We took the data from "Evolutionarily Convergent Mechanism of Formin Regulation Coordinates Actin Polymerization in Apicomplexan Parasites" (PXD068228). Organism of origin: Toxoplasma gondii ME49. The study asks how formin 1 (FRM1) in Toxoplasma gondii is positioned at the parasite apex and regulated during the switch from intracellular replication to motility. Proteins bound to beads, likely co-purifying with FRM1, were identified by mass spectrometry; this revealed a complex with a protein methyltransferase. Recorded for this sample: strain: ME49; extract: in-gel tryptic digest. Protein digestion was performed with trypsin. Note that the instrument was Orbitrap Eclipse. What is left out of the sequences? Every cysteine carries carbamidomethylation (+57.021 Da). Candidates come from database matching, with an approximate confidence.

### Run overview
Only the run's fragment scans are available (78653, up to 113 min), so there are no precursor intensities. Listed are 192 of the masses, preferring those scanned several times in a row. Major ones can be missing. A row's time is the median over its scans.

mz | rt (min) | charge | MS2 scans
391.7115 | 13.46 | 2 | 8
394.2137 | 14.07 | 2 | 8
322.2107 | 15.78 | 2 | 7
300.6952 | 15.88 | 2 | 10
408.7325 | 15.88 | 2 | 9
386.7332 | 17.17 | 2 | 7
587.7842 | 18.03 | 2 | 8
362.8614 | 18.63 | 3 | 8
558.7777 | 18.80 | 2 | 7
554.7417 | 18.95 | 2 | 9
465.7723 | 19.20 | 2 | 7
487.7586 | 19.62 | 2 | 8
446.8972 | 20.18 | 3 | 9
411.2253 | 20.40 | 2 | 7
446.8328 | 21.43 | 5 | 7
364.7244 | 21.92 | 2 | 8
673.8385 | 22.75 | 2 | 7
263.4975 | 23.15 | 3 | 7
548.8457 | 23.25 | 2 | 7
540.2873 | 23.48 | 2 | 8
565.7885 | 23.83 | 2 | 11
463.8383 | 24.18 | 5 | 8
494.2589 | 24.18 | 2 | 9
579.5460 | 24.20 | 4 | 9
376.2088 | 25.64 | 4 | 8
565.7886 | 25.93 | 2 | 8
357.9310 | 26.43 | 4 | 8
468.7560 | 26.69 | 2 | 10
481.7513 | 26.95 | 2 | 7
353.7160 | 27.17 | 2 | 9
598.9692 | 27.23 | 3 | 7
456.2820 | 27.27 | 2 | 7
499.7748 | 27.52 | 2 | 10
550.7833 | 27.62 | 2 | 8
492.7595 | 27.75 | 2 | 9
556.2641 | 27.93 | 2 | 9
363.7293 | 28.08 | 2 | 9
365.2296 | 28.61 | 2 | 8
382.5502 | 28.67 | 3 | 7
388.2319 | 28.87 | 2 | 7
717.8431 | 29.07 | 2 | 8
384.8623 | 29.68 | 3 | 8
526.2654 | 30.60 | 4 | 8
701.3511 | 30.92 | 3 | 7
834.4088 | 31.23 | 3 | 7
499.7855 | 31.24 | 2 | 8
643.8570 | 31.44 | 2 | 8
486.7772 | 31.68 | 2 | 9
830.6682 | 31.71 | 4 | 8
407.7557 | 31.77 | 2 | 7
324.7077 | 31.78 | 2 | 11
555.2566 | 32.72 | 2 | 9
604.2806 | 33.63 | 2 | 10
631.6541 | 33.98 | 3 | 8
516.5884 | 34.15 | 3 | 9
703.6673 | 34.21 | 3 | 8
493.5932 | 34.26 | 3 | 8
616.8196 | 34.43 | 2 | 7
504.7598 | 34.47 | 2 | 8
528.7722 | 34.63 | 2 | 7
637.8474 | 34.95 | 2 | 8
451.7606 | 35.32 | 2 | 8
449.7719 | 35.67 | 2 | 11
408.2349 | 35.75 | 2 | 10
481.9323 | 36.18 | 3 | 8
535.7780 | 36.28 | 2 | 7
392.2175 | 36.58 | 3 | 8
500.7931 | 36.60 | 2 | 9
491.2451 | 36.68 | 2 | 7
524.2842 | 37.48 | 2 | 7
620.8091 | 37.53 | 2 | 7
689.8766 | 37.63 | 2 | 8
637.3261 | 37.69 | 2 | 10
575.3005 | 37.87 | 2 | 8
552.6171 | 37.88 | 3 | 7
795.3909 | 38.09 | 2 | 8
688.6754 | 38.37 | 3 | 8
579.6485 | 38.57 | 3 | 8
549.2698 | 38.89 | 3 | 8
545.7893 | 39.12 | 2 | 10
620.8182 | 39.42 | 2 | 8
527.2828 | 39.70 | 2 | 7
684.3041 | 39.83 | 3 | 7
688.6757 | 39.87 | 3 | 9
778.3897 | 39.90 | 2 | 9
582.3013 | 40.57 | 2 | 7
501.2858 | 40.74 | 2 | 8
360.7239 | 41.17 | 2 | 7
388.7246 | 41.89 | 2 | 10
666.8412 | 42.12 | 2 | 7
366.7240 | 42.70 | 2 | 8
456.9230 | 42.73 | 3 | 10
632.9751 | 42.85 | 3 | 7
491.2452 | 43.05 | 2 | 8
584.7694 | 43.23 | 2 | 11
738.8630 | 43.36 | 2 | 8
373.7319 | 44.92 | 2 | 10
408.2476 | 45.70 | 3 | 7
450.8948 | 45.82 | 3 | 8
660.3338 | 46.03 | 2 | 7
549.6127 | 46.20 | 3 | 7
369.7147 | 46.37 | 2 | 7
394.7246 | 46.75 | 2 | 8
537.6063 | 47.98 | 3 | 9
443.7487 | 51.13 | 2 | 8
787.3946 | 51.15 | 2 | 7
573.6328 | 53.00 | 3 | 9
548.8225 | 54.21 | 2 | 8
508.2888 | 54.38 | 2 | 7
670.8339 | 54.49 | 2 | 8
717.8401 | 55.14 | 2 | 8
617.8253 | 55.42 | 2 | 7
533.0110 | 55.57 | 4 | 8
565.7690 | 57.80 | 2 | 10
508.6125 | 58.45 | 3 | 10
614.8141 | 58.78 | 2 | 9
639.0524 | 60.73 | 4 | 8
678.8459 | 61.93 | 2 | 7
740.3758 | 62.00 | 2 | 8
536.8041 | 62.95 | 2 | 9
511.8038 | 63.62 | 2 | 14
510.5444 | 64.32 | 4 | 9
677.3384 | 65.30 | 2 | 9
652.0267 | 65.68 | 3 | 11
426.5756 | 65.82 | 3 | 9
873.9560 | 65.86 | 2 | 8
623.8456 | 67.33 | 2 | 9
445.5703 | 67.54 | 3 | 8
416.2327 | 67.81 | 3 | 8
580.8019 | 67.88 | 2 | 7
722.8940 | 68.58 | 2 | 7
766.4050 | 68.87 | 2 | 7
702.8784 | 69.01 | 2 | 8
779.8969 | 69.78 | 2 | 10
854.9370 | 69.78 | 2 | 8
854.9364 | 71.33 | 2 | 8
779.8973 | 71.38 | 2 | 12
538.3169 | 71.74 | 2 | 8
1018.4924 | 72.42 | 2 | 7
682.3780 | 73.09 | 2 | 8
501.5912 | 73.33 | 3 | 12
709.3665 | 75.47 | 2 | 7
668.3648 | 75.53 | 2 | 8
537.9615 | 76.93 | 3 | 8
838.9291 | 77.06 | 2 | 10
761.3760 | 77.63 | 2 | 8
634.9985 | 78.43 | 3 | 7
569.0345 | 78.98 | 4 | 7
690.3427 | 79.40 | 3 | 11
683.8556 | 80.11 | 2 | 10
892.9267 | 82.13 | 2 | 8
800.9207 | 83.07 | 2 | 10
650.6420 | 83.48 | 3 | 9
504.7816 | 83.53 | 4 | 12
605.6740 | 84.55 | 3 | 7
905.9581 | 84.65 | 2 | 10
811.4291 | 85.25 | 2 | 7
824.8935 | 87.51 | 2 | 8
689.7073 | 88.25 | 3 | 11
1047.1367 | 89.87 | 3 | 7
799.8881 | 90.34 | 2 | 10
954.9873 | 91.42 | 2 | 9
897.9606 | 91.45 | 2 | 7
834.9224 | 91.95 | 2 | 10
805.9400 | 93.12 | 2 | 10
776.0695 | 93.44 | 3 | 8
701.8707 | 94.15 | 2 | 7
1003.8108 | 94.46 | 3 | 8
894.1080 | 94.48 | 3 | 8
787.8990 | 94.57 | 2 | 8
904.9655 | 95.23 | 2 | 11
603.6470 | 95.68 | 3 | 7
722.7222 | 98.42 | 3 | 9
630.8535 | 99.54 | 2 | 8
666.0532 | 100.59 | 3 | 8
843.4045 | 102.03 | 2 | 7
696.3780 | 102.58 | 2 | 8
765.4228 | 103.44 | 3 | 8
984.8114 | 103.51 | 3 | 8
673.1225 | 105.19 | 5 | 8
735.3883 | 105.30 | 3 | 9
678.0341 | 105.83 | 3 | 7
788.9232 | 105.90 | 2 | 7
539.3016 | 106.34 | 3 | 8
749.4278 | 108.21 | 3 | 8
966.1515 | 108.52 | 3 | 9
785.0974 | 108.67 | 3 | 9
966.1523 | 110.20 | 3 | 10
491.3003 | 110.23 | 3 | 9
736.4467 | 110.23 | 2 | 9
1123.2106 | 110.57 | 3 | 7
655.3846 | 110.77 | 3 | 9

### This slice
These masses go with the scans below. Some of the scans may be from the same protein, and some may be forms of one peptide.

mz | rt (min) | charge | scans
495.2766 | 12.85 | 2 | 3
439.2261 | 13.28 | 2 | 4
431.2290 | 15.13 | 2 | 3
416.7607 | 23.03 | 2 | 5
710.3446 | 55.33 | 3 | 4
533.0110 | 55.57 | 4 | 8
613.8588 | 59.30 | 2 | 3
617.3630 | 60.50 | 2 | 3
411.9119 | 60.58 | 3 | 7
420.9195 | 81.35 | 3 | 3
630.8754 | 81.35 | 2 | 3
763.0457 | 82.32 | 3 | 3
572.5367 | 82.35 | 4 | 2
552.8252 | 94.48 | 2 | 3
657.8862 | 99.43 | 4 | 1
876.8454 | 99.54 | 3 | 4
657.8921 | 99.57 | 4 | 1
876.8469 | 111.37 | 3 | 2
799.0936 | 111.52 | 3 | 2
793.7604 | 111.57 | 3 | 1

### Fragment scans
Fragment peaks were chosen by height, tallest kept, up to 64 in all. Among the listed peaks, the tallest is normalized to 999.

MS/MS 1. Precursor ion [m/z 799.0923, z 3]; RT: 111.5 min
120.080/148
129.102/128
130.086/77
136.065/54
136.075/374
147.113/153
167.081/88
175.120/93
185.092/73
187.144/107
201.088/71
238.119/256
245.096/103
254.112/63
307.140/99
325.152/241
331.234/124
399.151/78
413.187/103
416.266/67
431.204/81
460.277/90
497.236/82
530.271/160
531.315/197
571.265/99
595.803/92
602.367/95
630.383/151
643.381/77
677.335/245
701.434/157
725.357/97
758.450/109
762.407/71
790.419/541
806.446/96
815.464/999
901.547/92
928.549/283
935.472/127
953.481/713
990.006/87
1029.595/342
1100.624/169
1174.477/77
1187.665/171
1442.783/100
Labelled peaks:
147.113: y1 +K
331.234: y3 +AI
460.277: y4 +E
531.315: y5 +A
630.383: y6 +V
815.464: y8 +GQ
928.549: y9 +L
1029.595: y10 +T
1100.624: y11 +A
1187.665: y12 +S
1442.783: y15 +PSA
245.096: b2 +M(ox)P
677.335: b6
790.419: b7 +L
953.481: b8 +Y
129.102: y1-H2O
130.086: y1-NH3
413.187: b4-H2O
935.472: b8-H2O
167.081: int. PS-H2O
185.092: int. PS
201.088: int. AE
643.381: int. PSVVFL
120.080: imm F
136.075: imm Y
Candidate: M(ox)PSVVFLYPSASATLGQVAEAIK
P(correct): 0.99
Alternatives: n/a
Source protein: Rhoptry kinase family protein ROP40 (Incomplete catalytic triad) (ROP40, S8G8N6)

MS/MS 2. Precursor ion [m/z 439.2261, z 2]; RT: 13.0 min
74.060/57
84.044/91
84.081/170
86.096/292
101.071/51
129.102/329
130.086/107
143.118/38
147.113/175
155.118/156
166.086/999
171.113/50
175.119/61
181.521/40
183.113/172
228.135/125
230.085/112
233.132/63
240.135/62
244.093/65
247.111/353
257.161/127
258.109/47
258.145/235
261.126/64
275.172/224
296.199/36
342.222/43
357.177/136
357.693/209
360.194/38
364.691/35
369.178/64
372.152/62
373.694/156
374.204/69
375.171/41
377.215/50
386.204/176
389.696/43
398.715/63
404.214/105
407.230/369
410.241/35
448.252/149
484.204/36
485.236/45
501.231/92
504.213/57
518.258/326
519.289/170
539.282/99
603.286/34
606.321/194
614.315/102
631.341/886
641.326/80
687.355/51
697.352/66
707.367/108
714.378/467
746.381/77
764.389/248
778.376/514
Labelled peaks:
147.113: y1 +K
275.172: y2 +Q
404.214: y3 +E
518.258: y4 +N
631.341: y5 +L
778.376: y6 +M(ox)
389.696: y6^2
247.111: b2 +VM(ox)
360.194: b3 +L
603.286: b5 +NE
129.102: y1-H2O
130.086: y1-NH3
257.161: y2-H2O
258.145: y2-NH3
386.204: y3-H2O
501.231: y4-NH3
614.315: y5-NH3
714.378: y6-CH4SO
357.693: y6-CH4SO^2
183.113: b2-CH4SO
296.199: b3-CH4SO
410.241: b4-CH4SO
539.282: b5-CH4SO
407.230: prec-CH4SO^2
357.177: int. LNE
372.152: int. NEQ
375.171: int. M(ox)LN
485.236: int. LNEQ
504.213: int. M(ox)LNE
84.044: imm E-H2O
84.081: imm K-NH3
86.096: imm L/I
101.071: imm Q
Candidate: VM(ox)LNEQK
P(correct): 0.99
Alternatives: n/a
Source protein: Rhoptry kinase family protein ROP40 (Incomplete catalytic triad) (ROP40, S8G8N6)

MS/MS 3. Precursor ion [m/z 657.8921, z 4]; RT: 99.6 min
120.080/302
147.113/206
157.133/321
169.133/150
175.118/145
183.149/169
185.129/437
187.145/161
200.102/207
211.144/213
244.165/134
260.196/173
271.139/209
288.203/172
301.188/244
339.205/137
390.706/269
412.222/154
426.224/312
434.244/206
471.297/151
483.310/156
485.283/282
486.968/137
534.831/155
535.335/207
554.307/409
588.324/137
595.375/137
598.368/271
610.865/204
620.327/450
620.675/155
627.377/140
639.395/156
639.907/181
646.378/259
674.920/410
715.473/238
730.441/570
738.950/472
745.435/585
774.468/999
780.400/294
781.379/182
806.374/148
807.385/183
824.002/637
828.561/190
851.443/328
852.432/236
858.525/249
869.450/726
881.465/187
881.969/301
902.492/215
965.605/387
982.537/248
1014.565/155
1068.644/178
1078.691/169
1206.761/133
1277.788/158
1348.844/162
Labelled peaks:
147.113: y1 +K
260.196: y2 +I
187.145: y3^2 +L
715.473: y6 +TLQ
828.561: y7 +I
965.605: y8 +H
483.310: y8^2
1078.691: y9 +L
1206.761: y10 +Q
1277.788: y11 +A
639.395: y11^2
1348.844: y12 +A
674.920: y12^2
738.950: y13^2 +Q
774.468: y14^2 +A
824.002: y15^2 +V
185.129: b2 +LA
869.450: b9
982.537: b10 +L
595.375: y10-NH3^2
730.441: y13-NH3^2
780.400: b8-H2O
781.379: b8-NH3
851.443: b9-H2O
852.432: b9-NH3
157.133: a2
200.102: int. AQ
271.139: int. AAQ
Candidate: LAAQQQGTALVAQAAQLHITLQLIK
P(correct): 0.90
Alternatives: n/a
Source protein: Rhoptry kinase family protein ROP40 (Incomplete catalytic triad) (ROP40, S8G8N6)

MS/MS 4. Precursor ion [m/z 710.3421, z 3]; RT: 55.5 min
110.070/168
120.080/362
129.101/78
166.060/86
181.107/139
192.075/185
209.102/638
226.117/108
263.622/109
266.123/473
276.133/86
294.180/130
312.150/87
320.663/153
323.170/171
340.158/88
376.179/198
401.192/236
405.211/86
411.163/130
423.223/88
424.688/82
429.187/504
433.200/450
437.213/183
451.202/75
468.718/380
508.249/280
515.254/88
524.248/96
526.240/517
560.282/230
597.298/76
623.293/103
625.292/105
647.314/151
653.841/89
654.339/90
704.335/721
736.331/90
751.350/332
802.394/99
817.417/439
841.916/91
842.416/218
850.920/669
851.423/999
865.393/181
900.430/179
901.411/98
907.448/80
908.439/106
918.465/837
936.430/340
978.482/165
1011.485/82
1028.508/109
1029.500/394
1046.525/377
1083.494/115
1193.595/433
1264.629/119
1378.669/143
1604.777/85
Labelled peaks:
294.180: y2 +FK
423.223: y3 +E
560.282: y4 +H
647.314: y5 +S
704.335: y6 +G
817.417: y7 +L
918.465: y8 +T
1046.525: y9 +Q
1193.595: y10 +F
597.298: y10^2
1264.629: y11 +A
1378.669: y12 +N
802.394: y14^2 +PQ
850.920: y15^2 +P
1029.500: y18^2 +HGY
209.102: b2 +AH
266.123: b3 +G
429.187: b4 +Y
526.240: b5 +P
263.622: b5^2
623.293: b6 +P
312.150: b6^2
751.350: b7 +Q
376.179: b7^2
865.393: b8 +N
433.200: b8^2
936.430: b9 +A
468.718: b9^2
1083.494: b10 +F
129.101: y1-H2O
405.211: y3-H2O
1028.508: y9-H2O
515.254: y9-NH3^2
841.916: y15-H2O^2
424.688: b8-NH3^2
181.107: a2
401.192: a4
908.439: a9
226.117: int. PQ
276.133: int. FQ
323.170: int. PPQ
340.158: int. PQN
411.163: int. GSHE
437.213: int. PPQN
508.249: int. PPQNA
110.070: imm H
120.080: imm F
851.423: y15^2 13C
Candidate: AHGYPPQNAFQTLGSHEFK
P(correct): 0.99
Alternatives: n/a
Source protein: Rhoptry kinase family protein ROP40 (Incomplete catalytic triad) (ROP40, S8G8N6)

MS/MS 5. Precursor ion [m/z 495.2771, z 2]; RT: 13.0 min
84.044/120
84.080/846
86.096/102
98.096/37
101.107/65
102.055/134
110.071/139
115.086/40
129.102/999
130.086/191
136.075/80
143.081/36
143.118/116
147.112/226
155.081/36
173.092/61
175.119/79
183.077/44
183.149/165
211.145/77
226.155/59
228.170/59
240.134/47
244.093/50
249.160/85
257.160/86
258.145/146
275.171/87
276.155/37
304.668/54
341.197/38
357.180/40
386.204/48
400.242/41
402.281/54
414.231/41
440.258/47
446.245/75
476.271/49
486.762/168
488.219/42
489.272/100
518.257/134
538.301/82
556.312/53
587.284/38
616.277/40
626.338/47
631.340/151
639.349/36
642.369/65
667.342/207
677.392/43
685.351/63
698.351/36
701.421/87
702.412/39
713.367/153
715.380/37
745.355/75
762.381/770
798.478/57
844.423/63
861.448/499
Against scan 2, the neutral mass is about 112.10 Da heavier. Recurring here: scan 2's y1, y2, y4 and y5. Moved by the same mass: scan 2's b5 to 715.380 (b6 here).
Labelled peaks:
147.112: y1 +K
275.171: y2 +Q
518.257: y4 +NE
631.340: y5 +L
762.381: y6 +M
861.448: y7 +V
228.170: b2 +KV
715.380: b6
129.102: y1-H2O
130.086: y1-NH3
257.160: y2-H2O
258.145: y2-NH3
386.204: y3-H2O
745.355: y6-NH3
844.423: y7-NH3
211.145: b2-NH3
341.197: b3-H2O
698.351: b6-NH3
101.107: a1
486.762: prec-NH3^2
488.219: int. MLNE
84.044: imm E-H2O
84.080: imm K-NH3
86.096: imm L/I
102.055: imm E
Candidate: KVMLNEQK
P(correct): 0.99
Alternatives: n/a
Source protein: Rhoptry kinase family protein ROP40 (Incomplete catalytic triad) (ROP40, S8G8N6)

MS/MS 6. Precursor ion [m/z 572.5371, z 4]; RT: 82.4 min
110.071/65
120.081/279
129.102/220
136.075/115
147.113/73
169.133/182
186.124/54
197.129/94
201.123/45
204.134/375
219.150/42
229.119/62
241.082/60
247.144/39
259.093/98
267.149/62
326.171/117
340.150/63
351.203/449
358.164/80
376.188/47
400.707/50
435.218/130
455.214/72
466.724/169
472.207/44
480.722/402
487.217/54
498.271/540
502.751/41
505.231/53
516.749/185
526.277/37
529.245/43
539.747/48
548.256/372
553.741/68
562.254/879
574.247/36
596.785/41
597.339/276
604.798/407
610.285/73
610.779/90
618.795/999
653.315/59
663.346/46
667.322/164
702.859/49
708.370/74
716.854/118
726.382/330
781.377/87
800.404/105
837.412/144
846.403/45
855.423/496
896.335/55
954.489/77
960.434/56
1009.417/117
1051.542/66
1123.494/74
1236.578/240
Labelled peaks:
147.113: y1 +K
204.134: y2 +G
351.203: y3 +F
498.271: y4 +F
597.339: y5 +V
726.382: y6 +E
855.423: y7 +E
954.489: y8 +V
1051.542: y9 +P
526.277: y9^2
663.346: b6
800.404: b7 +H
400.707: b7^2
960.434: b8 +C
480.722: b8^2
1123.494: b9 +Y
562.254: b9^2
1236.578: b10 +L
618.795: b10^2
667.322: b11^2 +P
716.854: b12^2 +V
781.377: b13^2 +E
129.102: y1-H2O
186.124: y2-H2O
708.370: y6-H2O
837.412: y7-H2O
472.207: b8-NH3^2
553.741: b9-NH3^2
610.285: b10-NH3^2
169.133: int. PV-CO
197.129: int. PV
201.123: int. VE-CO
219.150: int. VF-CO
229.119: int. VE
241.082: int. EE-H2O
247.144: int. VF
259.093: int. EE
326.171: int. PVE
340.150: int. VEE-H2O
358.164: int. VEE
376.188: int. EVF
455.214: int. PVEE
505.231: int. EEVF
574.247: int. HCYL
110.071: imm H
120.081: imm F
136.075: imm Y
Candidate: KVSNAYHCYLPVEEVFFGK
P(correct): 0.99
Alternatives: n/a
Source protein: Rhoptry kinase family protein ROP40 (Incomplete catalytic triad) (ROP40, S8G8N6)

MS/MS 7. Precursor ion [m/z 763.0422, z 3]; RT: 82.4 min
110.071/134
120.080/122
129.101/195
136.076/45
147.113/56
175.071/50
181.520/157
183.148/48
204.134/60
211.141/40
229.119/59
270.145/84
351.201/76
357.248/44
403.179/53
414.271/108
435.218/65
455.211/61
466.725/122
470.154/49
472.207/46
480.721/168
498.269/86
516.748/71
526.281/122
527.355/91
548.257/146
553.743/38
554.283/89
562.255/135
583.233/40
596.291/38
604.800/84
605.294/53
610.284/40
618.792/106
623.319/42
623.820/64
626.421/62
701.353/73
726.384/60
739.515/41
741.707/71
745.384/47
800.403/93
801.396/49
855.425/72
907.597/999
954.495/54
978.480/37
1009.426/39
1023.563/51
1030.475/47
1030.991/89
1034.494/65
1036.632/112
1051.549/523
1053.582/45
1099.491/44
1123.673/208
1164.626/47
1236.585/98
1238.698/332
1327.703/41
The same neutral mass as scan 6, in a different charge state and at about the same time. The peaks in common include that scan's y2, y3, y4, y6, y7, y8, y9 and y9^2.
Labelled peaks:
147.113: y1 +K
204.134: y2 +G
351.201: y3 +F
498.269: y4 +F
726.384: y6 +EV
855.425: y7 +E
954.495: y8 +V
1051.549: y9 +P
526.281: y9^2
1164.626: y10 +L
1327.703: y11 +Y
1030.475: y17^2
800.403: b7
480.721: b8^2 +C
562.255: b9^2 +Y
1236.585: b10 +L
618.792: b10^2
129.101: y1-H2O
211.141: b2-NH3
472.207: b8-NH3^2
553.743: b9-NH3^2
610.284: b10-NH3^2
455.211: int. PVEE
554.283: int. PVEEV
701.353: int. PVEEVF
110.071: imm H
120.080: imm F
136.076: imm Y
Candidate: KVSNAYHCYLPVEEVFFGK
P(correct): 0.99
Alternatives: n/a
Source protein: Rhoptry kinase family protein ROP40 (Incomplete catalytic triad) (ROP40, S8G8N6)

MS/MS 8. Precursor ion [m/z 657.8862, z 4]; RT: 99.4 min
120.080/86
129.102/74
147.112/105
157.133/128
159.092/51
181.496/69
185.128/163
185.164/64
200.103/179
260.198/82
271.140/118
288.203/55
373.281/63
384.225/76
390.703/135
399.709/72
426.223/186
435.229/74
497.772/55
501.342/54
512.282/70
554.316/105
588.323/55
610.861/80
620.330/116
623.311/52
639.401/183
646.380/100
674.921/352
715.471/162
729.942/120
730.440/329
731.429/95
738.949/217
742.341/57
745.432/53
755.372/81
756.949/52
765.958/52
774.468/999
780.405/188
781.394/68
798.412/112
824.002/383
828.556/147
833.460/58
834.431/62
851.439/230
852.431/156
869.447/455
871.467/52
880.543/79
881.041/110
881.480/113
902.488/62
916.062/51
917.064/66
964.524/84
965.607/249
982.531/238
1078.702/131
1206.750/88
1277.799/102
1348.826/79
Same precursor as scan 3 and at about the same time. The peaks in common include that scan's y10, y11, y11^2, y12, y12^2, y13^2, y14^2 and y15^2.
Labelled peaks:
147.112: y1 +K
260.198: y2 +I
373.281: y3 +L
501.342: y4 +Q
715.471: y6 +TL
828.556: y7 +I
965.607: y8 +H
1078.702: y9 +L
1206.750: y10 +Q
1277.799: y11 +A
639.401: y11^2
1348.826: y12 +A
674.921: y12^2
738.949: y13^2 +Q
774.468: y14^2 +A
824.002: y15^2 +V
880.543: y16^2 +L
916.062: y17^2 +A
185.128: b2 +LA
384.225: b4 +AQ
512.282: b5 +Q
798.412: b8 +QGT
869.447: b9 +A
982.531: b10 +L
129.102: y1-H2O
729.942: y13-H2O^2
730.440: y13-NH3^2
765.958: y14-NH3^2
623.311: b6-NH3
780.405: b8-H2O
851.439: b9-H2O
964.524: b10-H2O
157.133: a2
200.103: int. AQ
271.140: int. AAQ
881.041: y16^2 13C
Candidate: LAAQQQGTALVAQAAQLHITLQLIK
P(correct): 0.99
Alternatives: n/a
Source protein: Rhoptry kinase family protein ROP40 (Incomplete catalytic triad) (ROP40, S8G8N6)

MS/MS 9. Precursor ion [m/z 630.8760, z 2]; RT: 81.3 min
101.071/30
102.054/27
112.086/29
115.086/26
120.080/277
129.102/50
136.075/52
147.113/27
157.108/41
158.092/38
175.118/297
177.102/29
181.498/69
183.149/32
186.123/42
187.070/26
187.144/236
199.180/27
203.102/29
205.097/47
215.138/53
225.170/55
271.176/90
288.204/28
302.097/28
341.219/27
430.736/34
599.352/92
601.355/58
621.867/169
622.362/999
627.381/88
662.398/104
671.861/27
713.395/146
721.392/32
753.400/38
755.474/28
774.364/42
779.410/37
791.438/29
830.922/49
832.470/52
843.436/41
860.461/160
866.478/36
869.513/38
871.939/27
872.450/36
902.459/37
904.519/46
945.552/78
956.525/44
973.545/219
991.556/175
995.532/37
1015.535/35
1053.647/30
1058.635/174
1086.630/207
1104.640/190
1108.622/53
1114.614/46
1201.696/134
Labelled peaks:
175.118: y1 +R
288.204: y2 +L
662.398: y5 +NFL
791.438: y6 +E
904.519: y7 +L
991.556: y8 +S
1104.640: y9 +L
599.352: b5
713.395: b6 +N
860.461: b7 +F
430.736: b7^2
973.545: b8 +L
1086.630: b9 +L
157.108: y1-H2O
158.092: y1-NH3
271.176: y2-NH3
843.436: b7-NH3
956.525: b8-NH3
832.470: a7
945.552: a8
1058.635: a9
621.867: prec-H2O^2
622.362: prec-NH3^2
102.054: imm E
112.086: imm R-NH3
120.080: imm F
Candidate: RLSLENFLLR
P(correct): 0.99
Alternatives: n/a
Source protein: Rhoptry kinase family protein ROP40 (Incomplete catalytic triad) (ROP40, S8G8N6)

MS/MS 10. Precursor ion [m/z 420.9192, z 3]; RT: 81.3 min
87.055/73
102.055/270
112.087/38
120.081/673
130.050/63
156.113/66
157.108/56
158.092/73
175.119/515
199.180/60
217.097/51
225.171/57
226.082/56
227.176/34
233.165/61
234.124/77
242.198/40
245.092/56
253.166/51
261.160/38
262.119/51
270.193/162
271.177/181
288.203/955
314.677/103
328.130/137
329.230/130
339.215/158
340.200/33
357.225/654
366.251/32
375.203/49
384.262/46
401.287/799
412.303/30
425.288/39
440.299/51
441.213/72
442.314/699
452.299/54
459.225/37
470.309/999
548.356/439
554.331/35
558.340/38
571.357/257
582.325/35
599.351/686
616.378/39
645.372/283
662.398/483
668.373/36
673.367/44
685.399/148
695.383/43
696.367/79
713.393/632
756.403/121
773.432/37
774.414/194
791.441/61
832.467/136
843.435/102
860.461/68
Same neutral mass as scan 9, at another charge and at about the same time. Shared peaks include that scan's b5, b6, b7, y1, y2, y5 and y6.
Labelled peaks:
175.119: y1 +R
288.203: y2 +L
401.287: y3 +L
548.356: y4 +F
662.398: y5 +N
791.441: y6 +E
270.193: b2 +RL
357.225: b3 +S
470.309: b4 +L
599.351: b5 +E
713.393: b6 +N
860.461: b7 +F
157.108: y1-H2O
158.092: y1-NH3
271.177: y2-NH3
384.262: y3-NH3
645.372: y5-NH3
773.432: y6-H2O
774.414: y6-NH3
253.166: b2-NH3
339.215: b3-H2O
340.200: b3-NH3
452.299: b4-H2O
582.325: b5-NH3
695.383: b6-H2O
696.367: b6-NH3
843.435: b7-NH3
242.198: a2
329.230: a3
442.314: a4
571.357: a5
685.399: a6
832.467: a7
199.180: int. LL-CO
227.176: int. LL
233.165: int. FL-CO
234.124: int. NF-CO
261.160: int. FL
262.119: int. NF
375.203: int. NFL
87.055: imm N
102.055: imm E
112.087: imm R-NH3
120.081: imm F
Candidate: RLSLENFLLR
P(correct): 0.99
Alternatives: n/a
Source protein: Rhoptry kinase family protein ROP40 (Incomplete catalytic triad) (ROP40, S8G8N6)

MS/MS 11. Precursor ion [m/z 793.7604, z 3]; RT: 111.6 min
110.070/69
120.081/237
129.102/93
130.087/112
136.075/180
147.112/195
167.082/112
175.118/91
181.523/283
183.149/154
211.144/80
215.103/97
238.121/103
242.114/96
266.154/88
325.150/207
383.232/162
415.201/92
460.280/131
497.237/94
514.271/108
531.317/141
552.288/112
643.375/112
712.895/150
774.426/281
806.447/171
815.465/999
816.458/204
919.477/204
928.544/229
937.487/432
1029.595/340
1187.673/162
Against scan 1, this peptide measures about 16.00 Da lighter. The peaks in common include scan 1's y1, y4, y5, y8, y9, y10 and y12. Moved by the same mass: that scan's b7 to 774.426, b8 to 937.487.
Labelled peaks:
147.112: y1 +K
460.280: y4 +EAI
531.317: y5 +A
815.465: y8 +GQV
928.544: y9 +L
1029.595: y10 +T
1187.673: y12 +SA
415.201: b4
514.271: b5 +V
774.426: b7 +FL
937.487: b8 +Y
129.102: y1-H2O
130.087: y1-NH3
712.895: y15-H2O^2
919.477: b8-H2O
383.232: int. PSVV
120.081: imm F
136.075: imm Y
Candidate: MPSVVFLYPSASATLGQVAEAIK
P(correct): 0.99
Alternatives: n/a
Source protein: Rhoptry kinase family protein ROP40 (Incomplete catalytic triad) (ROP40, S8G8N6)

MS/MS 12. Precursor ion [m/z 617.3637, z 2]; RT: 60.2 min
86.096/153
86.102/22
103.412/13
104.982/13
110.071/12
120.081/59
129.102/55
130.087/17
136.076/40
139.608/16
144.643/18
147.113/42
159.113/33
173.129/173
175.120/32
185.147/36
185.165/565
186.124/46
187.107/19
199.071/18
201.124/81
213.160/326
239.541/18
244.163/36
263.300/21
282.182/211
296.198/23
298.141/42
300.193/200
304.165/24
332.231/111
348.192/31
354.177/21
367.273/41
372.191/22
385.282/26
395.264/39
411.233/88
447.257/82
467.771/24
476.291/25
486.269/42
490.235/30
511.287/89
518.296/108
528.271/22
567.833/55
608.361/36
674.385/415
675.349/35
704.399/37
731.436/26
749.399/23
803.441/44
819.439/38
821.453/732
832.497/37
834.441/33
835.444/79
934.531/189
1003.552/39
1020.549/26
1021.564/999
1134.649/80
Labelled peaks:
147.113: y1 +K
332.231: y3 +GK
447.257: y4 +D
518.296: y5 +A
674.385: y7 +GV
821.453: y8 +F
411.233: y8^2
934.531: y9 +I
467.771: y9^2
1021.564: y10 +S
511.287: y10^2
1134.649: y11 +L
567.833: y11^2
213.160: b2 +VL
300.193: b3 +S
129.102: y1-H2O
130.087: y1-NH3
803.441: y8-H2O
1003.552: y10-H2O
282.182: b3-H2O
395.264: b4-H2O
185.165: a2
608.361: prec-H2O^2
173.129: int. LS-CO
186.124: int. GK
201.124: int. LS
304.165: int. FGV
348.192: int. SIF
372.191: int. ADGK
86.096: imm L/I
120.081: imm F
Candidate: VLSIFGVADGKK
P(correct): 0.99
Alternatives: n/a
Source protein: Rhoptry kinase family protein ROP40 (Incomplete catalytic triad) (ROP40, S8G8N6)

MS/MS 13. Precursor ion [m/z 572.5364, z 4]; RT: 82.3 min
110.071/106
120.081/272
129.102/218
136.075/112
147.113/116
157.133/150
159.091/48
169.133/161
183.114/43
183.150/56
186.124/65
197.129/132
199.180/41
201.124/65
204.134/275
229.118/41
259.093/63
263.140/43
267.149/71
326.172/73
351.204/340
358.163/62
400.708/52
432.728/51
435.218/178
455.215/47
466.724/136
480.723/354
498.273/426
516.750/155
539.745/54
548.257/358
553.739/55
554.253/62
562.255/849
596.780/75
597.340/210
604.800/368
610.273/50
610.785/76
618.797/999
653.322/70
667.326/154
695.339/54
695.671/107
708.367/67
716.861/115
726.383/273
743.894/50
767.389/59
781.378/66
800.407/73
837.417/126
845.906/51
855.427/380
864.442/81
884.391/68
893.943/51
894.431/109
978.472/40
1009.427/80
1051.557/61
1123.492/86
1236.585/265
The same precursor as scan 6 and at about the same time. Shared peaks include that scan's y1, y2, y3, y4, y5, y6, y7 and y9.
Labelled peaks:
147.113: y1 +K
204.134: y2 +G
351.204: y3 +F
498.273: y4 +F
597.340: y5 +V
726.383: y6 +E
855.427: y7 +E
1051.557: y9 +PV
894.431: y14^2
800.407: b7
400.708: b7^2
480.723: b8^2 +C
1123.492: b9 +Y
562.255: b9^2
1236.585: b10 +L
618.797: b10^2
667.326: b11^2 +P
716.861: b12^2 +V
781.378: b13^2 +E
845.906: b14^2 +E
695.339: b17^3 +VFF
129.102: y1-H2O
186.124: y2-H2O
708.367: y6-H2O
837.417: y7-H2O
553.739: b9-NH3^2
169.133: int. PV-CO
197.129: int. PV
201.124: int. VE-CO
229.118: int. VE
259.093: int. EE
326.172: int. PVE
358.163: int. VEE
455.215: int. PVEE
110.071: imm H
120.081: imm F
136.075: imm Y
695.671: b17^3 13C
Candidate: KVSNAYHCYLPVEEVFFGK
P(correct): 0.99
Alternatives: n/a
Source protein: Rhoptry kinase family protein ROP40 (Incomplete catalytic triad) (ROP40, S8G8N6)

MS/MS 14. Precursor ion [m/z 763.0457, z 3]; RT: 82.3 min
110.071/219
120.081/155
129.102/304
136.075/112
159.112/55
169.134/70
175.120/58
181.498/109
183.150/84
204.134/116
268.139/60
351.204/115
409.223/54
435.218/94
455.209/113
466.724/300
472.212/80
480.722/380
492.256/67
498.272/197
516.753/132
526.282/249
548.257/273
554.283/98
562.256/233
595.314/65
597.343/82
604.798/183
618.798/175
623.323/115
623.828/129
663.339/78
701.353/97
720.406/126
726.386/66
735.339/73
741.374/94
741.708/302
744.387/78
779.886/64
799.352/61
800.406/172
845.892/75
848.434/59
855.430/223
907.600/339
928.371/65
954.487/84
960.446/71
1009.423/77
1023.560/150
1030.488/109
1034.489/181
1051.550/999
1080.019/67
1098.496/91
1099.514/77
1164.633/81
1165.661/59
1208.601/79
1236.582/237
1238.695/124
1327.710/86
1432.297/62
Same neutral mass as scan 13, in a different charge state and at about the same time. Recurring here: scan 13's b14^2, y2, y3, y4, y5, y6, y7 and y9.
Labelled peaks:
204.134: y2 +GK
351.204: y3 +F
498.272: y4 +F
597.343: y5 +V
726.386: y6 +E
855.430: y7 +E
954.487: y8 +V
1051.550: y9 +P
526.282: y9^2
1164.633: y10 +L
1327.710: y11 +Y
1030.488: y17^2
1080.019: y18^2 +V
663.339: b6
800.406: b7 +H
960.446: b8 +C
480.722: b8^2
562.256: b9^2 +Y
1236.582: b10 +L
618.798: b10^2
845.892: b14^2
129.102: y1-H2O
472.212: b8-NH3^2
554.283: int. PVEEV
701.353: int. PVEEVF
110.071: imm H
120.081: imm F
136.075: imm Y
Candidate: KVSNAYHCYLPVEEVFFGK
P(correct): 0.99
Alternatives: n/a
Source protein: Rhoptry kinase family protein ROP40 (Incomplete catalytic triad) (ROP40, S8G8N6)

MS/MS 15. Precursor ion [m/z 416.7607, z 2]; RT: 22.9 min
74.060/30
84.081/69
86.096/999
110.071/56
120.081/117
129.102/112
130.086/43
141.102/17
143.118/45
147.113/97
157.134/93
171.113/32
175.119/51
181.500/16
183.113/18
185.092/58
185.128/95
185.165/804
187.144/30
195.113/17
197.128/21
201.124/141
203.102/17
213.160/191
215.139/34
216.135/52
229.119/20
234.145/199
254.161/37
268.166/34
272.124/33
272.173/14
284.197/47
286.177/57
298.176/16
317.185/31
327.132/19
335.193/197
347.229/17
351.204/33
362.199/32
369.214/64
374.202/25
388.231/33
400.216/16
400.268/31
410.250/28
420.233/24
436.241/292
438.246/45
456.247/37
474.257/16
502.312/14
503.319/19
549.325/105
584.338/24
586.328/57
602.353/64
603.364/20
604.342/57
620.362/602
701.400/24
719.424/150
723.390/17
Labelled peaks:
147.113: y1 +K
234.145: y2 +S
335.193: y3 +T
436.241: y4 +T
549.325: y5 +I
620.362: y6 +A
213.160: b2 +LV
284.197: b3 +A
129.102: y1-H2O
130.086: y1-NH3
216.135: y2-H2O
317.185: y3-H2O
602.353: y6-H2O
185.165: a2
143.118: int. VA-CO
157.134: int. AI-CO
171.113: int. VA
185.092: int. TT-H2O
185.128: int. AI
187.144: int. IT-CO
197.128: int. IT-H2O
203.102: int. TT
215.139: int. IT
268.166: int. AIT-H2O
286.177: int. AIT
74.060: imm T
84.081: imm K-NH3
86.096: imm L/I
Candidate: LVAITTSK
P(correct): 0.99
Alternatives: n/a
Source protein: Rhoptry kinase family protein ROP40 (Incomplete catalytic triad) (ROP40, S8G8N6)

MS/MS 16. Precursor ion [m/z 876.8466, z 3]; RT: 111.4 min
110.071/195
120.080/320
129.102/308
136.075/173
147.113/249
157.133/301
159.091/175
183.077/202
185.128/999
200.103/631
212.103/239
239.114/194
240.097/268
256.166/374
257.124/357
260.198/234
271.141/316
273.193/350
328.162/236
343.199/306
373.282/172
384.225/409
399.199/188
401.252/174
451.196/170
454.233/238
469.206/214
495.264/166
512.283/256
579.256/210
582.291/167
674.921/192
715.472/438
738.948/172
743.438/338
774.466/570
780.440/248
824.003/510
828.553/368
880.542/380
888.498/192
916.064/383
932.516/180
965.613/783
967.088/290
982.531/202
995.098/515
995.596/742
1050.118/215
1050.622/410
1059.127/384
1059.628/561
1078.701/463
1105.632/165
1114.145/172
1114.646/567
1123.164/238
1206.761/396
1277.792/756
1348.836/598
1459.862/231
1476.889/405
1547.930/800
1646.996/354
The same neutral mass as scan 8, in a different charge state, but 12 min later. Recurring here: that scan's y11, y12, y12^2, y13^2, y14^2, y15^2, y16^2 and y17^2.
Labelled peaks:
147.113: y1 +K
260.198: y2 +I
373.282: y3 +L
715.472: y6 +TLQ
828.553: y7 +I
965.613: y8 +H
1078.701: y9 +L
1206.761: y10 +Q
1277.792: y11 +A
1348.836: y12 +A
674.921: y12^2
1476.889: y13 +Q
738.948: y13^2
1547.930: y14 +A
774.466: y14^2
1646.996: y15 +V
824.003: y15^2
880.542: y16^2 +L
916.064: y17^2 +A
995.098: y19^2 +GT
1059.127: y20^2 +Q
1123.164: y21^2 +Q
185.128: b2 +LA
256.166: b3 +A
384.225: b4 +Q
512.283: b5 +Q
982.531: b10
129.102: y1-H2O
1459.862: y13-NH3
1050.118: y20-H2O^2
1050.622: y20-NH3^2
1114.145: y21-H2O^2
1114.646: y21-NH3^2
157.133: a2
200.103: int. AQ
257.124: int. QQ
271.141: int. AAQ
328.162: int. AQQ
343.199: int. TLQ
399.199: int. AAQQ
110.071: imm H
995.596: y19^2 13C
1059.628: y20^2 13C
Candidate: LAAQQQGTALVAQAAQLHITLQLIK
P(correct): 0.99
Alternatives: n/a
Source protein: Rhoptry kinase family protein ROP40 (Incomplete catalytic triad) (ROP40, S8G8N6)

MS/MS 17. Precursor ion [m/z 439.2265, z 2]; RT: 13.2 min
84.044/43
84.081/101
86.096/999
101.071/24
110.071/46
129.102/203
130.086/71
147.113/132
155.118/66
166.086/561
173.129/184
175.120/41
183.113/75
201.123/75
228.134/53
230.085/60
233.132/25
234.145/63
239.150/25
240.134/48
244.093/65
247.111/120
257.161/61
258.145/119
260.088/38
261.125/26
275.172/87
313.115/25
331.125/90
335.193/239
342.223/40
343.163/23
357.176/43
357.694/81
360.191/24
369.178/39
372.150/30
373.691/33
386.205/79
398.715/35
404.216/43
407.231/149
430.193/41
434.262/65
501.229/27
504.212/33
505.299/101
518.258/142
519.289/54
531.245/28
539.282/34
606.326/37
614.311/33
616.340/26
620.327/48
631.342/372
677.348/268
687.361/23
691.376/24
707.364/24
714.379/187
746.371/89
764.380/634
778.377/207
Same precursor as scan 2 and at about the same time. Shared peaks include scan 2's b2, y1, y2, y3, y4, y5 and y6.
Labelled peaks:
147.113: y1 +K
275.172: y2 +Q
404.216: y3 +E
518.258: y4 +N
631.342: y5 +L
778.377: y6 +M(ox)
247.111: b2 +VM(ox)
129.102: y1-H2O
130.086: y1-NH3
257.161: y2-H2O
258.145: y2-NH3
386.205: y3-H2O
501.229: y4-NH3
614.311: y5-NH3
714.379: y6-CH4SO
183.113: b2-CH4SO
539.282: b5-CH4SO
407.231: prec-CH4SO^2
357.176: int. LNE
372.150: int. NEQ
504.212: int. M(ox)LNE
84.044: imm E-H2O
84.081: imm K-NH3
86.096: imm L/I
101.071: imm Q
Candidate: VM(ox)LNEQK
P(correct): 0.99
Alternatives: n/a
Source protein: Rhoptry kinase family protein ROP40 (Incomplete catalytic triad) (ROP40, S8G8N6)
Further peaks fit a co-eluting peptide: ISGDAVTSK (2+), giving b2 201.123, y2 234.145, y3 335.193, y4 434.262, y5 505.299, y6 620.327, y7 677.348, y8 764.380

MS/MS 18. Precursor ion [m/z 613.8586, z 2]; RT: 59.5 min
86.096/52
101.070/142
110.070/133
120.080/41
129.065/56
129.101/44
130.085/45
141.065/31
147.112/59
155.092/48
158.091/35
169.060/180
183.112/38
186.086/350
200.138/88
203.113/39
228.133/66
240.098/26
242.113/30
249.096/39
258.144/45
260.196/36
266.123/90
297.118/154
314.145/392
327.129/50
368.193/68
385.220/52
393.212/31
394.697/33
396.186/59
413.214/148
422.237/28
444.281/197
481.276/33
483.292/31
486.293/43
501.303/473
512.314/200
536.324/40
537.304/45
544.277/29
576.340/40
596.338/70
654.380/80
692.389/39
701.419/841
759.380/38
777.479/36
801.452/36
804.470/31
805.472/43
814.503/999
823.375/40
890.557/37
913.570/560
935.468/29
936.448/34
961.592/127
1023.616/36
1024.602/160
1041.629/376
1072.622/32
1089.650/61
Labelled peaks:
147.112: y1 +K
260.196: y2 +L
444.281: y4 +PS
501.303: y5 +G
701.419: y7 +SL
814.503: y8 +I
913.570: y9 +V
1041.629: y10 +Q
186.086: b2 +GQ
314.145: b3 +Q
413.214: b4 +V
129.101: y1-H2O
130.085: y1-NH3
483.292: y5-H2O
1023.616: y10-H2O
1024.602: y10-NH3
512.314: y10-H2O^2
576.340: y11-H2O^2
169.060: b2-NH3
297.118: b3-NH3
396.186: b4-NH3
158.091: a2
385.220: a4
200.138: int. QV-CO
228.133: int. QV
242.113: int. GPS
258.144: int. SLG
86.096: imm L/I
101.070: imm Q
Candidate: GQQVISLGPSLK
P(correct): 0.99
Alternatives: n/a
Source protein: Rhoptry kinase family protein ROP40 (Incomplete catalytic triad) (ROP40, S8G8N6)

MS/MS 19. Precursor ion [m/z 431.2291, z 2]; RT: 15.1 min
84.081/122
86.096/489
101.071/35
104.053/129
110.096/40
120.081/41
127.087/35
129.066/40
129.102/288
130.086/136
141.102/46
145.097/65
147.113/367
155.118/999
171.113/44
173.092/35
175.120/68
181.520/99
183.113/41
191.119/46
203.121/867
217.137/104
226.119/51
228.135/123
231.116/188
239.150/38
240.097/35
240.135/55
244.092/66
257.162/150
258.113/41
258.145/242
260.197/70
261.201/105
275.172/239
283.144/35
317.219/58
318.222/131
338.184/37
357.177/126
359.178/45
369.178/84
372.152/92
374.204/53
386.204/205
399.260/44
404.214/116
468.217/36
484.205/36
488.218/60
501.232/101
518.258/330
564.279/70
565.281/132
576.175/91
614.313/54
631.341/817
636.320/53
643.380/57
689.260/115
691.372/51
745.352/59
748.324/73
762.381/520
Against scan 2, the neutral mass is about 15.99 Da lighter. The peaks in common include scan 2's y1, y2, y3, y4 and y5. Shifted by that mass: scan 2's b2 to 231.116, y6 to 762.381.
Labelled peaks:
147.113: y1 +K
275.172: y2 +Q
404.214: y3 +E
518.258: y4 +N
631.341: y5 +L
762.381: y6 +M
231.116: b2 +VM
129.102: y1-H2O
130.086: y1-NH3
257.162: y2-H2O
258.145: y2-NH3
386.204: y3-H2O
501.232: y4-NH3
614.313: y5-NH3
745.352: y6-NH3
203.121: a2
228.135: int. LN
244.092: int. NE
357.177: int. LNE
372.152: int. NEQ
488.218: int. MLNE
84.081: imm K-NH3
86.096: imm L/I
101.071: imm Q
104.053: imm M
Candidate: VMLNEQK
P(correct): 0.99
Alternatives: n/a
Source protein: Rhoptry kinase family protein ROP40 (Incomplete catalytic triad) (ROP40, S8G8N6)

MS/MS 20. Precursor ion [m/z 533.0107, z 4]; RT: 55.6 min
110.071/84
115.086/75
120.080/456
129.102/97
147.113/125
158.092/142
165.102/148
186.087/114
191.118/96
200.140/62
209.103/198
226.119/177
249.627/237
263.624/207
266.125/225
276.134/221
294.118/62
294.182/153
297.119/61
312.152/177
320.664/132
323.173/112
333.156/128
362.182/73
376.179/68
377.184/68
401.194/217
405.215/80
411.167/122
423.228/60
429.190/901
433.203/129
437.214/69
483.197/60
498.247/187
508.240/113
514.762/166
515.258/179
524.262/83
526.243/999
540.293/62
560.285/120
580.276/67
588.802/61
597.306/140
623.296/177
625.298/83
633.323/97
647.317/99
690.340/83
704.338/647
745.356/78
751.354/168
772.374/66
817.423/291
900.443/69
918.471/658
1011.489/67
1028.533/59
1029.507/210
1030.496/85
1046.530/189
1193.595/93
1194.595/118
The same neutral mass as scan 4, at another charge and at about the same time. Recurring here: scan 4's y5, y6, y7, y8, y9, y10, y10^2 and y18^2.
Labelled peaks:
147.113: y1 +K
294.182: y2 +F
423.228: y3 +E
560.285: y4 +H
647.317: y5 +S
704.338: y6 +G
817.423: y7 +L
918.471: y8 +T
1046.530: y9 +Q
1193.595: y10 +F
597.306: y10^2
1029.507: y18^2
209.103: b2 +AH
266.125: b3 +G
429.190: b4 +Y
526.243: b5 +P
263.624: b5^2
623.296: b6 +P
312.152: b6^2
751.354: b7 +Q
376.179: b7^2
433.203: b8^2 +N
129.102: y1-H2O
405.215: y3-H2O
514.762: y9-H2O^2
515.258: y9-NH3^2
745.356: y13-NH3^2
401.194: a4
498.247: a5
158.092: int. NA-CO
186.087: int. NA
226.119: int. PQ
276.134: int. FQ
323.173: int. PPQ
333.156: int. NAF
377.184: int. FQT
411.167: int. GSHE
437.214: int. PPQN
110.071: imm H
120.080: imm F
1194.595: y10 13C
Candidate: AHGYPPQNAFQTLGSHEFK
P(correct): 0.99
Alternatives: n/a
Source protein: Rhoptry kinase family protein ROP40 (Incomplete catalytic triad) (ROP40, S8G8N6)

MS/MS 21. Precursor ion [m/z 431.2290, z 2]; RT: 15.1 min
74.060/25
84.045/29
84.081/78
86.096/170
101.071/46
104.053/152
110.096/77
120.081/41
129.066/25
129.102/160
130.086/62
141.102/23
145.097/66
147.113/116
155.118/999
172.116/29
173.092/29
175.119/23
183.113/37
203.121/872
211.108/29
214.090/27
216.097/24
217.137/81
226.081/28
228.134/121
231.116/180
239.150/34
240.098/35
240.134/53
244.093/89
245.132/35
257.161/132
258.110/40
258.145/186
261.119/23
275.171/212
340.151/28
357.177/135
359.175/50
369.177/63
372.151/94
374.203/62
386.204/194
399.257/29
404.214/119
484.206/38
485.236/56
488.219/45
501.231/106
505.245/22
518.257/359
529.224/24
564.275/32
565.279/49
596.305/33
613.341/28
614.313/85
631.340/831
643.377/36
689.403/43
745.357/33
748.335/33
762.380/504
Same precursor as scan 19 and at about the same time. The peaks in common include that scan's b2, y1, y2, y3, y4, y5 and y6.
Labelled peaks:
147.113: y1 +K
275.171: y2 +Q
404.214: y3 +E
518.257: y4 +N
631.340: y5 +L
762.380: y6 +M
231.116: b2 +VM
129.102: y1-H2O
130.086: y1-NH3
257.161: y2-H2O
258.145: y2-NH3
386.204: y3-H2O
501.231: y4-NH3
614.313: y5-NH3
745.357: y6-NH3
203.121: a2
216.097: int. NE-CO
217.137: int. ML-CO
226.081: int. NE-H2O
228.134: int. LN
240.098: int. EQ-H2O
244.093: int. NE
245.132: int. ML
258.110: int. EQ
357.177: int. LNE
359.175: int. MLN
372.151: int. NEQ
485.236: int. LNEQ
488.219: int. MLNE
84.045: imm E-H2O
84.081: imm K-NH3
86.096: imm L/I
101.071: imm Q
104.053: imm M
Candidate: VMLNEQK
P(correct): 0.99
Alternatives: n/a
Source protein: Rhoptry kinase family protein ROP40 (Incomplete catalytic triad) (ROP40, S8G8N6)

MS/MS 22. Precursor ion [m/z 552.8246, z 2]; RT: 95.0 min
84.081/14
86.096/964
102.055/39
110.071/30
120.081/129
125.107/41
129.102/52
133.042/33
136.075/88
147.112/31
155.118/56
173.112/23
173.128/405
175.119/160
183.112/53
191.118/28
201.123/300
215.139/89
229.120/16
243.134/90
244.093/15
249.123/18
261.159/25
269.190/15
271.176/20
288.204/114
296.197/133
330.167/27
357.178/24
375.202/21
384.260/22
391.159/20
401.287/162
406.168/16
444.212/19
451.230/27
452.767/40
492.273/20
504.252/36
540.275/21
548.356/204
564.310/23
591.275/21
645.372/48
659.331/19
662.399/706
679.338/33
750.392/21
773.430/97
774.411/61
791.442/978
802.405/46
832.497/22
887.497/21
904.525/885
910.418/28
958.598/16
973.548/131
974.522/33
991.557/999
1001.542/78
Relative to scan 10, this peptide measures about 156.10 Da lighter. Recurring here: that scan's y1, y2, y3, y4, y5 and y6. Moved by the same mass: scan 10's b3 to 201.123 (b2 here).
Labelled peaks:
175.119: y1 +R
288.204: y2 +L
401.287: y3 +L
548.356: y4 +F
662.399: y5 +N
791.442: y6 +E
904.525: y7 +L
452.767: y7^2
991.557: y8 +S
201.123: b2 +LS
271.176: y2-NH3
384.260: y3-NH3
645.372: y5-NH3
773.430: y6-H2O
774.411: y6-NH3
887.497: y7-NH3
973.548: y8-H2O
183.112: b2-H2O
296.197: b3-H2O
173.128: a2
215.139: int. LE-CO
243.134: int. LE
244.093: int. EN
261.159: int. FL
330.167: int. SLE
357.178: int. LEN
375.202: int. NFL
391.159: int. ENF
444.212: int. SLEN
86.096: imm L/I
102.055: imm E
120.081: imm F
Candidate: LSLENFLLR
P(correct): 0.99
Alternatives: n/a
Source protein: Rhoptry kinase family protein ROP40 (Incomplete catalytic triad) (ROP40, S8G8N6)

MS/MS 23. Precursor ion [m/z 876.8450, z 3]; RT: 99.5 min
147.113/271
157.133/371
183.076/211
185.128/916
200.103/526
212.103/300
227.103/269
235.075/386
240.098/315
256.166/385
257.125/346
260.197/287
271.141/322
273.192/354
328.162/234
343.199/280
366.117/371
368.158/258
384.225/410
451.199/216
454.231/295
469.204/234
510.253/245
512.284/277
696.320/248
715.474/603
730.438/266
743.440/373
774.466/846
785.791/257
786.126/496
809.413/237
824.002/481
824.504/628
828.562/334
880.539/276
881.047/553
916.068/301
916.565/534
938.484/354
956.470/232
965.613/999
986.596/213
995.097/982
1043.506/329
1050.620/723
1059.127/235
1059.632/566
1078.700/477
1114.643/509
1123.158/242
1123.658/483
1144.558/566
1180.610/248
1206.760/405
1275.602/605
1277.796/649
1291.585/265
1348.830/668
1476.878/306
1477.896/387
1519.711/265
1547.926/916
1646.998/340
Same neutral mass as scan 8, at another charge and at about the same time. Shared peaks include scan 8's y9, y10, y11, y12, y14^2, y15^2, y16^2 and y17^2.
Labelled peaks:
147.113: y1 +K
260.197: y2 +I
715.474: y6
828.562: y7 +I
965.613: y8 +H
1078.700: y9 +L
1206.760: y10 +Q
1277.796: y11 +A
1348.830: y12 +A
1476.878: y13 +Q
1547.926: y14 +A
774.466: y14^2
1646.998: y15 +V
824.002: y15^2
880.539: y16^2 +L
916.068: y17^2 +A
995.097: y19^2 +GT
1059.127: y20^2 +Q
1123.158: y21^2 +Q
185.128: b2 +LA
256.166: b3 +A
384.225: b4 +Q
512.284: b5 +Q
730.438: y13-NH3^2
1050.620: y20-NH3^2
1114.643: y21-NH3^2
157.133: a2
200.103: int. AQ
257.125: int. QQ
271.141: int. AAQ
328.162: int. AQQ
343.199: int. TLQ
824.504: y15^2 13C
881.047: y16^2 13C
916.565: y17^2 13C
1059.632: y20^2 13C
1123.658: y21^2 13C
Candidate: LAAQQQGTALVAQAAQLHITLQLIK
P(correct): 0.99
Alternatives: n/a
Source protein: Rhoptry kinase family protein ROP40 (Incomplete catalytic triad) (ROP40, S8G8N6)
Further peaks fit a co-eluting peptide: SM(ox)MIMTSFIADTFDK (2+), giving b2 235.075, b3 366.117, y4 510.253, y6 696.320, y8 956.470, y9 1043.506, y10 1144.558, y11 1275.602, y13 1519.711

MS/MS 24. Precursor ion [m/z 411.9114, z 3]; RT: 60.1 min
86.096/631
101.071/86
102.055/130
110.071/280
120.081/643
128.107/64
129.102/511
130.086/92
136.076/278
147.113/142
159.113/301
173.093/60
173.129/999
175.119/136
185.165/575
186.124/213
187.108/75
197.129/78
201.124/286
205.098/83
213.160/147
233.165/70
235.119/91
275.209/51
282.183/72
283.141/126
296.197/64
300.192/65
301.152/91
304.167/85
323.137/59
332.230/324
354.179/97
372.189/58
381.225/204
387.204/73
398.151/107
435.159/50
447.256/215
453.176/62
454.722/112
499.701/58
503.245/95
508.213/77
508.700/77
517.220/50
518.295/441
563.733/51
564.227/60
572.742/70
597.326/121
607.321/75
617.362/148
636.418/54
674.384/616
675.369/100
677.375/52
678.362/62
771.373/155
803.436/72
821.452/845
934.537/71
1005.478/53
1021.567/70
The same neutral mass as scan 12, in a different charge state and at about the same time. Shared peaks include scan 12's y1, y3, y4, y5, y7, y8, y9 and y10.
Labelled peaks:
147.113: y1 +K
275.209: y2 +K
332.230: y3 +G
447.256: y4 +D
518.295: y5 +A
674.384: y7 +GV
821.452: y8 +F
934.537: y9 +I
1021.567: y10 +S
213.160: b2 +VL
300.192: b3 +S
617.362: b6 +IFG
129.102: y1-H2O
130.086: y1-NH3
803.436: y8-H2O
282.183: b3-H2O
185.165: a2
173.129: int. LS-CO
186.124: int. GK
201.124: int. LS
205.098: int. FG
301.152: int. DGK
304.167: int. FGV
372.189: int. ADGK
86.096: imm L/I
120.081: imm F
Candidate: VLSIFGVADGKK
P(correct): 0.99
Alternatives: n/a
Source protein: Rhoptry kinase family protein ROP40 (Incomplete catalytic triad) (ROP40, S8G8N6)

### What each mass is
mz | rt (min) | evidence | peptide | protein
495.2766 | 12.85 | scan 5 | KVMLNEQK | ROP40
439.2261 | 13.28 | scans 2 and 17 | VM(ox)LNEQK | ROP40
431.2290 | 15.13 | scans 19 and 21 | VMLNEQK | ROP40
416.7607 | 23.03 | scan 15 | LVAITTSK | ROP40
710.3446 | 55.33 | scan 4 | AHGYPPQNAFQTLGSHEFK | ROP40
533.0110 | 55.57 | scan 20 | AHGYPPQNAFQTLGSHEFK | ROP40
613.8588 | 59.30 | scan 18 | GQQVISLGPSLK | ROP40
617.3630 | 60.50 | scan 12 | VLSIFGVADGKK | ROP40
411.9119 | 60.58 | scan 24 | VLSIFGVADGKK | ROP40
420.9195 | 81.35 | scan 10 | RLSLENFLLR | ROP40
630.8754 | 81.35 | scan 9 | RLSLENFLLR | ROP40
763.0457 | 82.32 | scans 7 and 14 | KVSNAYHCYLPVEEVFFGK | ROP40
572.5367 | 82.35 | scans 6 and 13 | KVSNAYHCYLPVEEVFFGK | ROP40
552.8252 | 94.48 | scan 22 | LSLENFLLR | ROP40
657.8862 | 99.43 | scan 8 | LAAQQQGTALVAQAAQLHITLQLIK | ROP40
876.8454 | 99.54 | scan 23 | LAAQQQGTALVAQAAQLHITLQLIK | ROP40
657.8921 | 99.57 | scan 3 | LAAQQQGTALVAQAAQLHITLQLIK | ROP40
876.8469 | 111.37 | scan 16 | LAAQQQGTALVAQAAQLHITLQLIK | ROP40
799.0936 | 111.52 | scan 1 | M(ox)PSVVFLYPSASATLGQVAEAIK | ROP40
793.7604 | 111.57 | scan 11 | MPSVVFLYPSASATLGQVAEAIK | ROP40

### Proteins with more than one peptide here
- Scans 1, 2, 3, 4, 5, 6, 7, 8, 9, 10, 11, 12, 13, 14, 15, 16, 17, 18, 19, 20, 21, 22, 23 and 24: 11 peptides of Rhoptry kinase family protein ROP40 (Incomplete catalytic triad) (ROP40, S8G8N6). These scans cover residues 269-374, 380-389 and 487-505 of its 525 residues.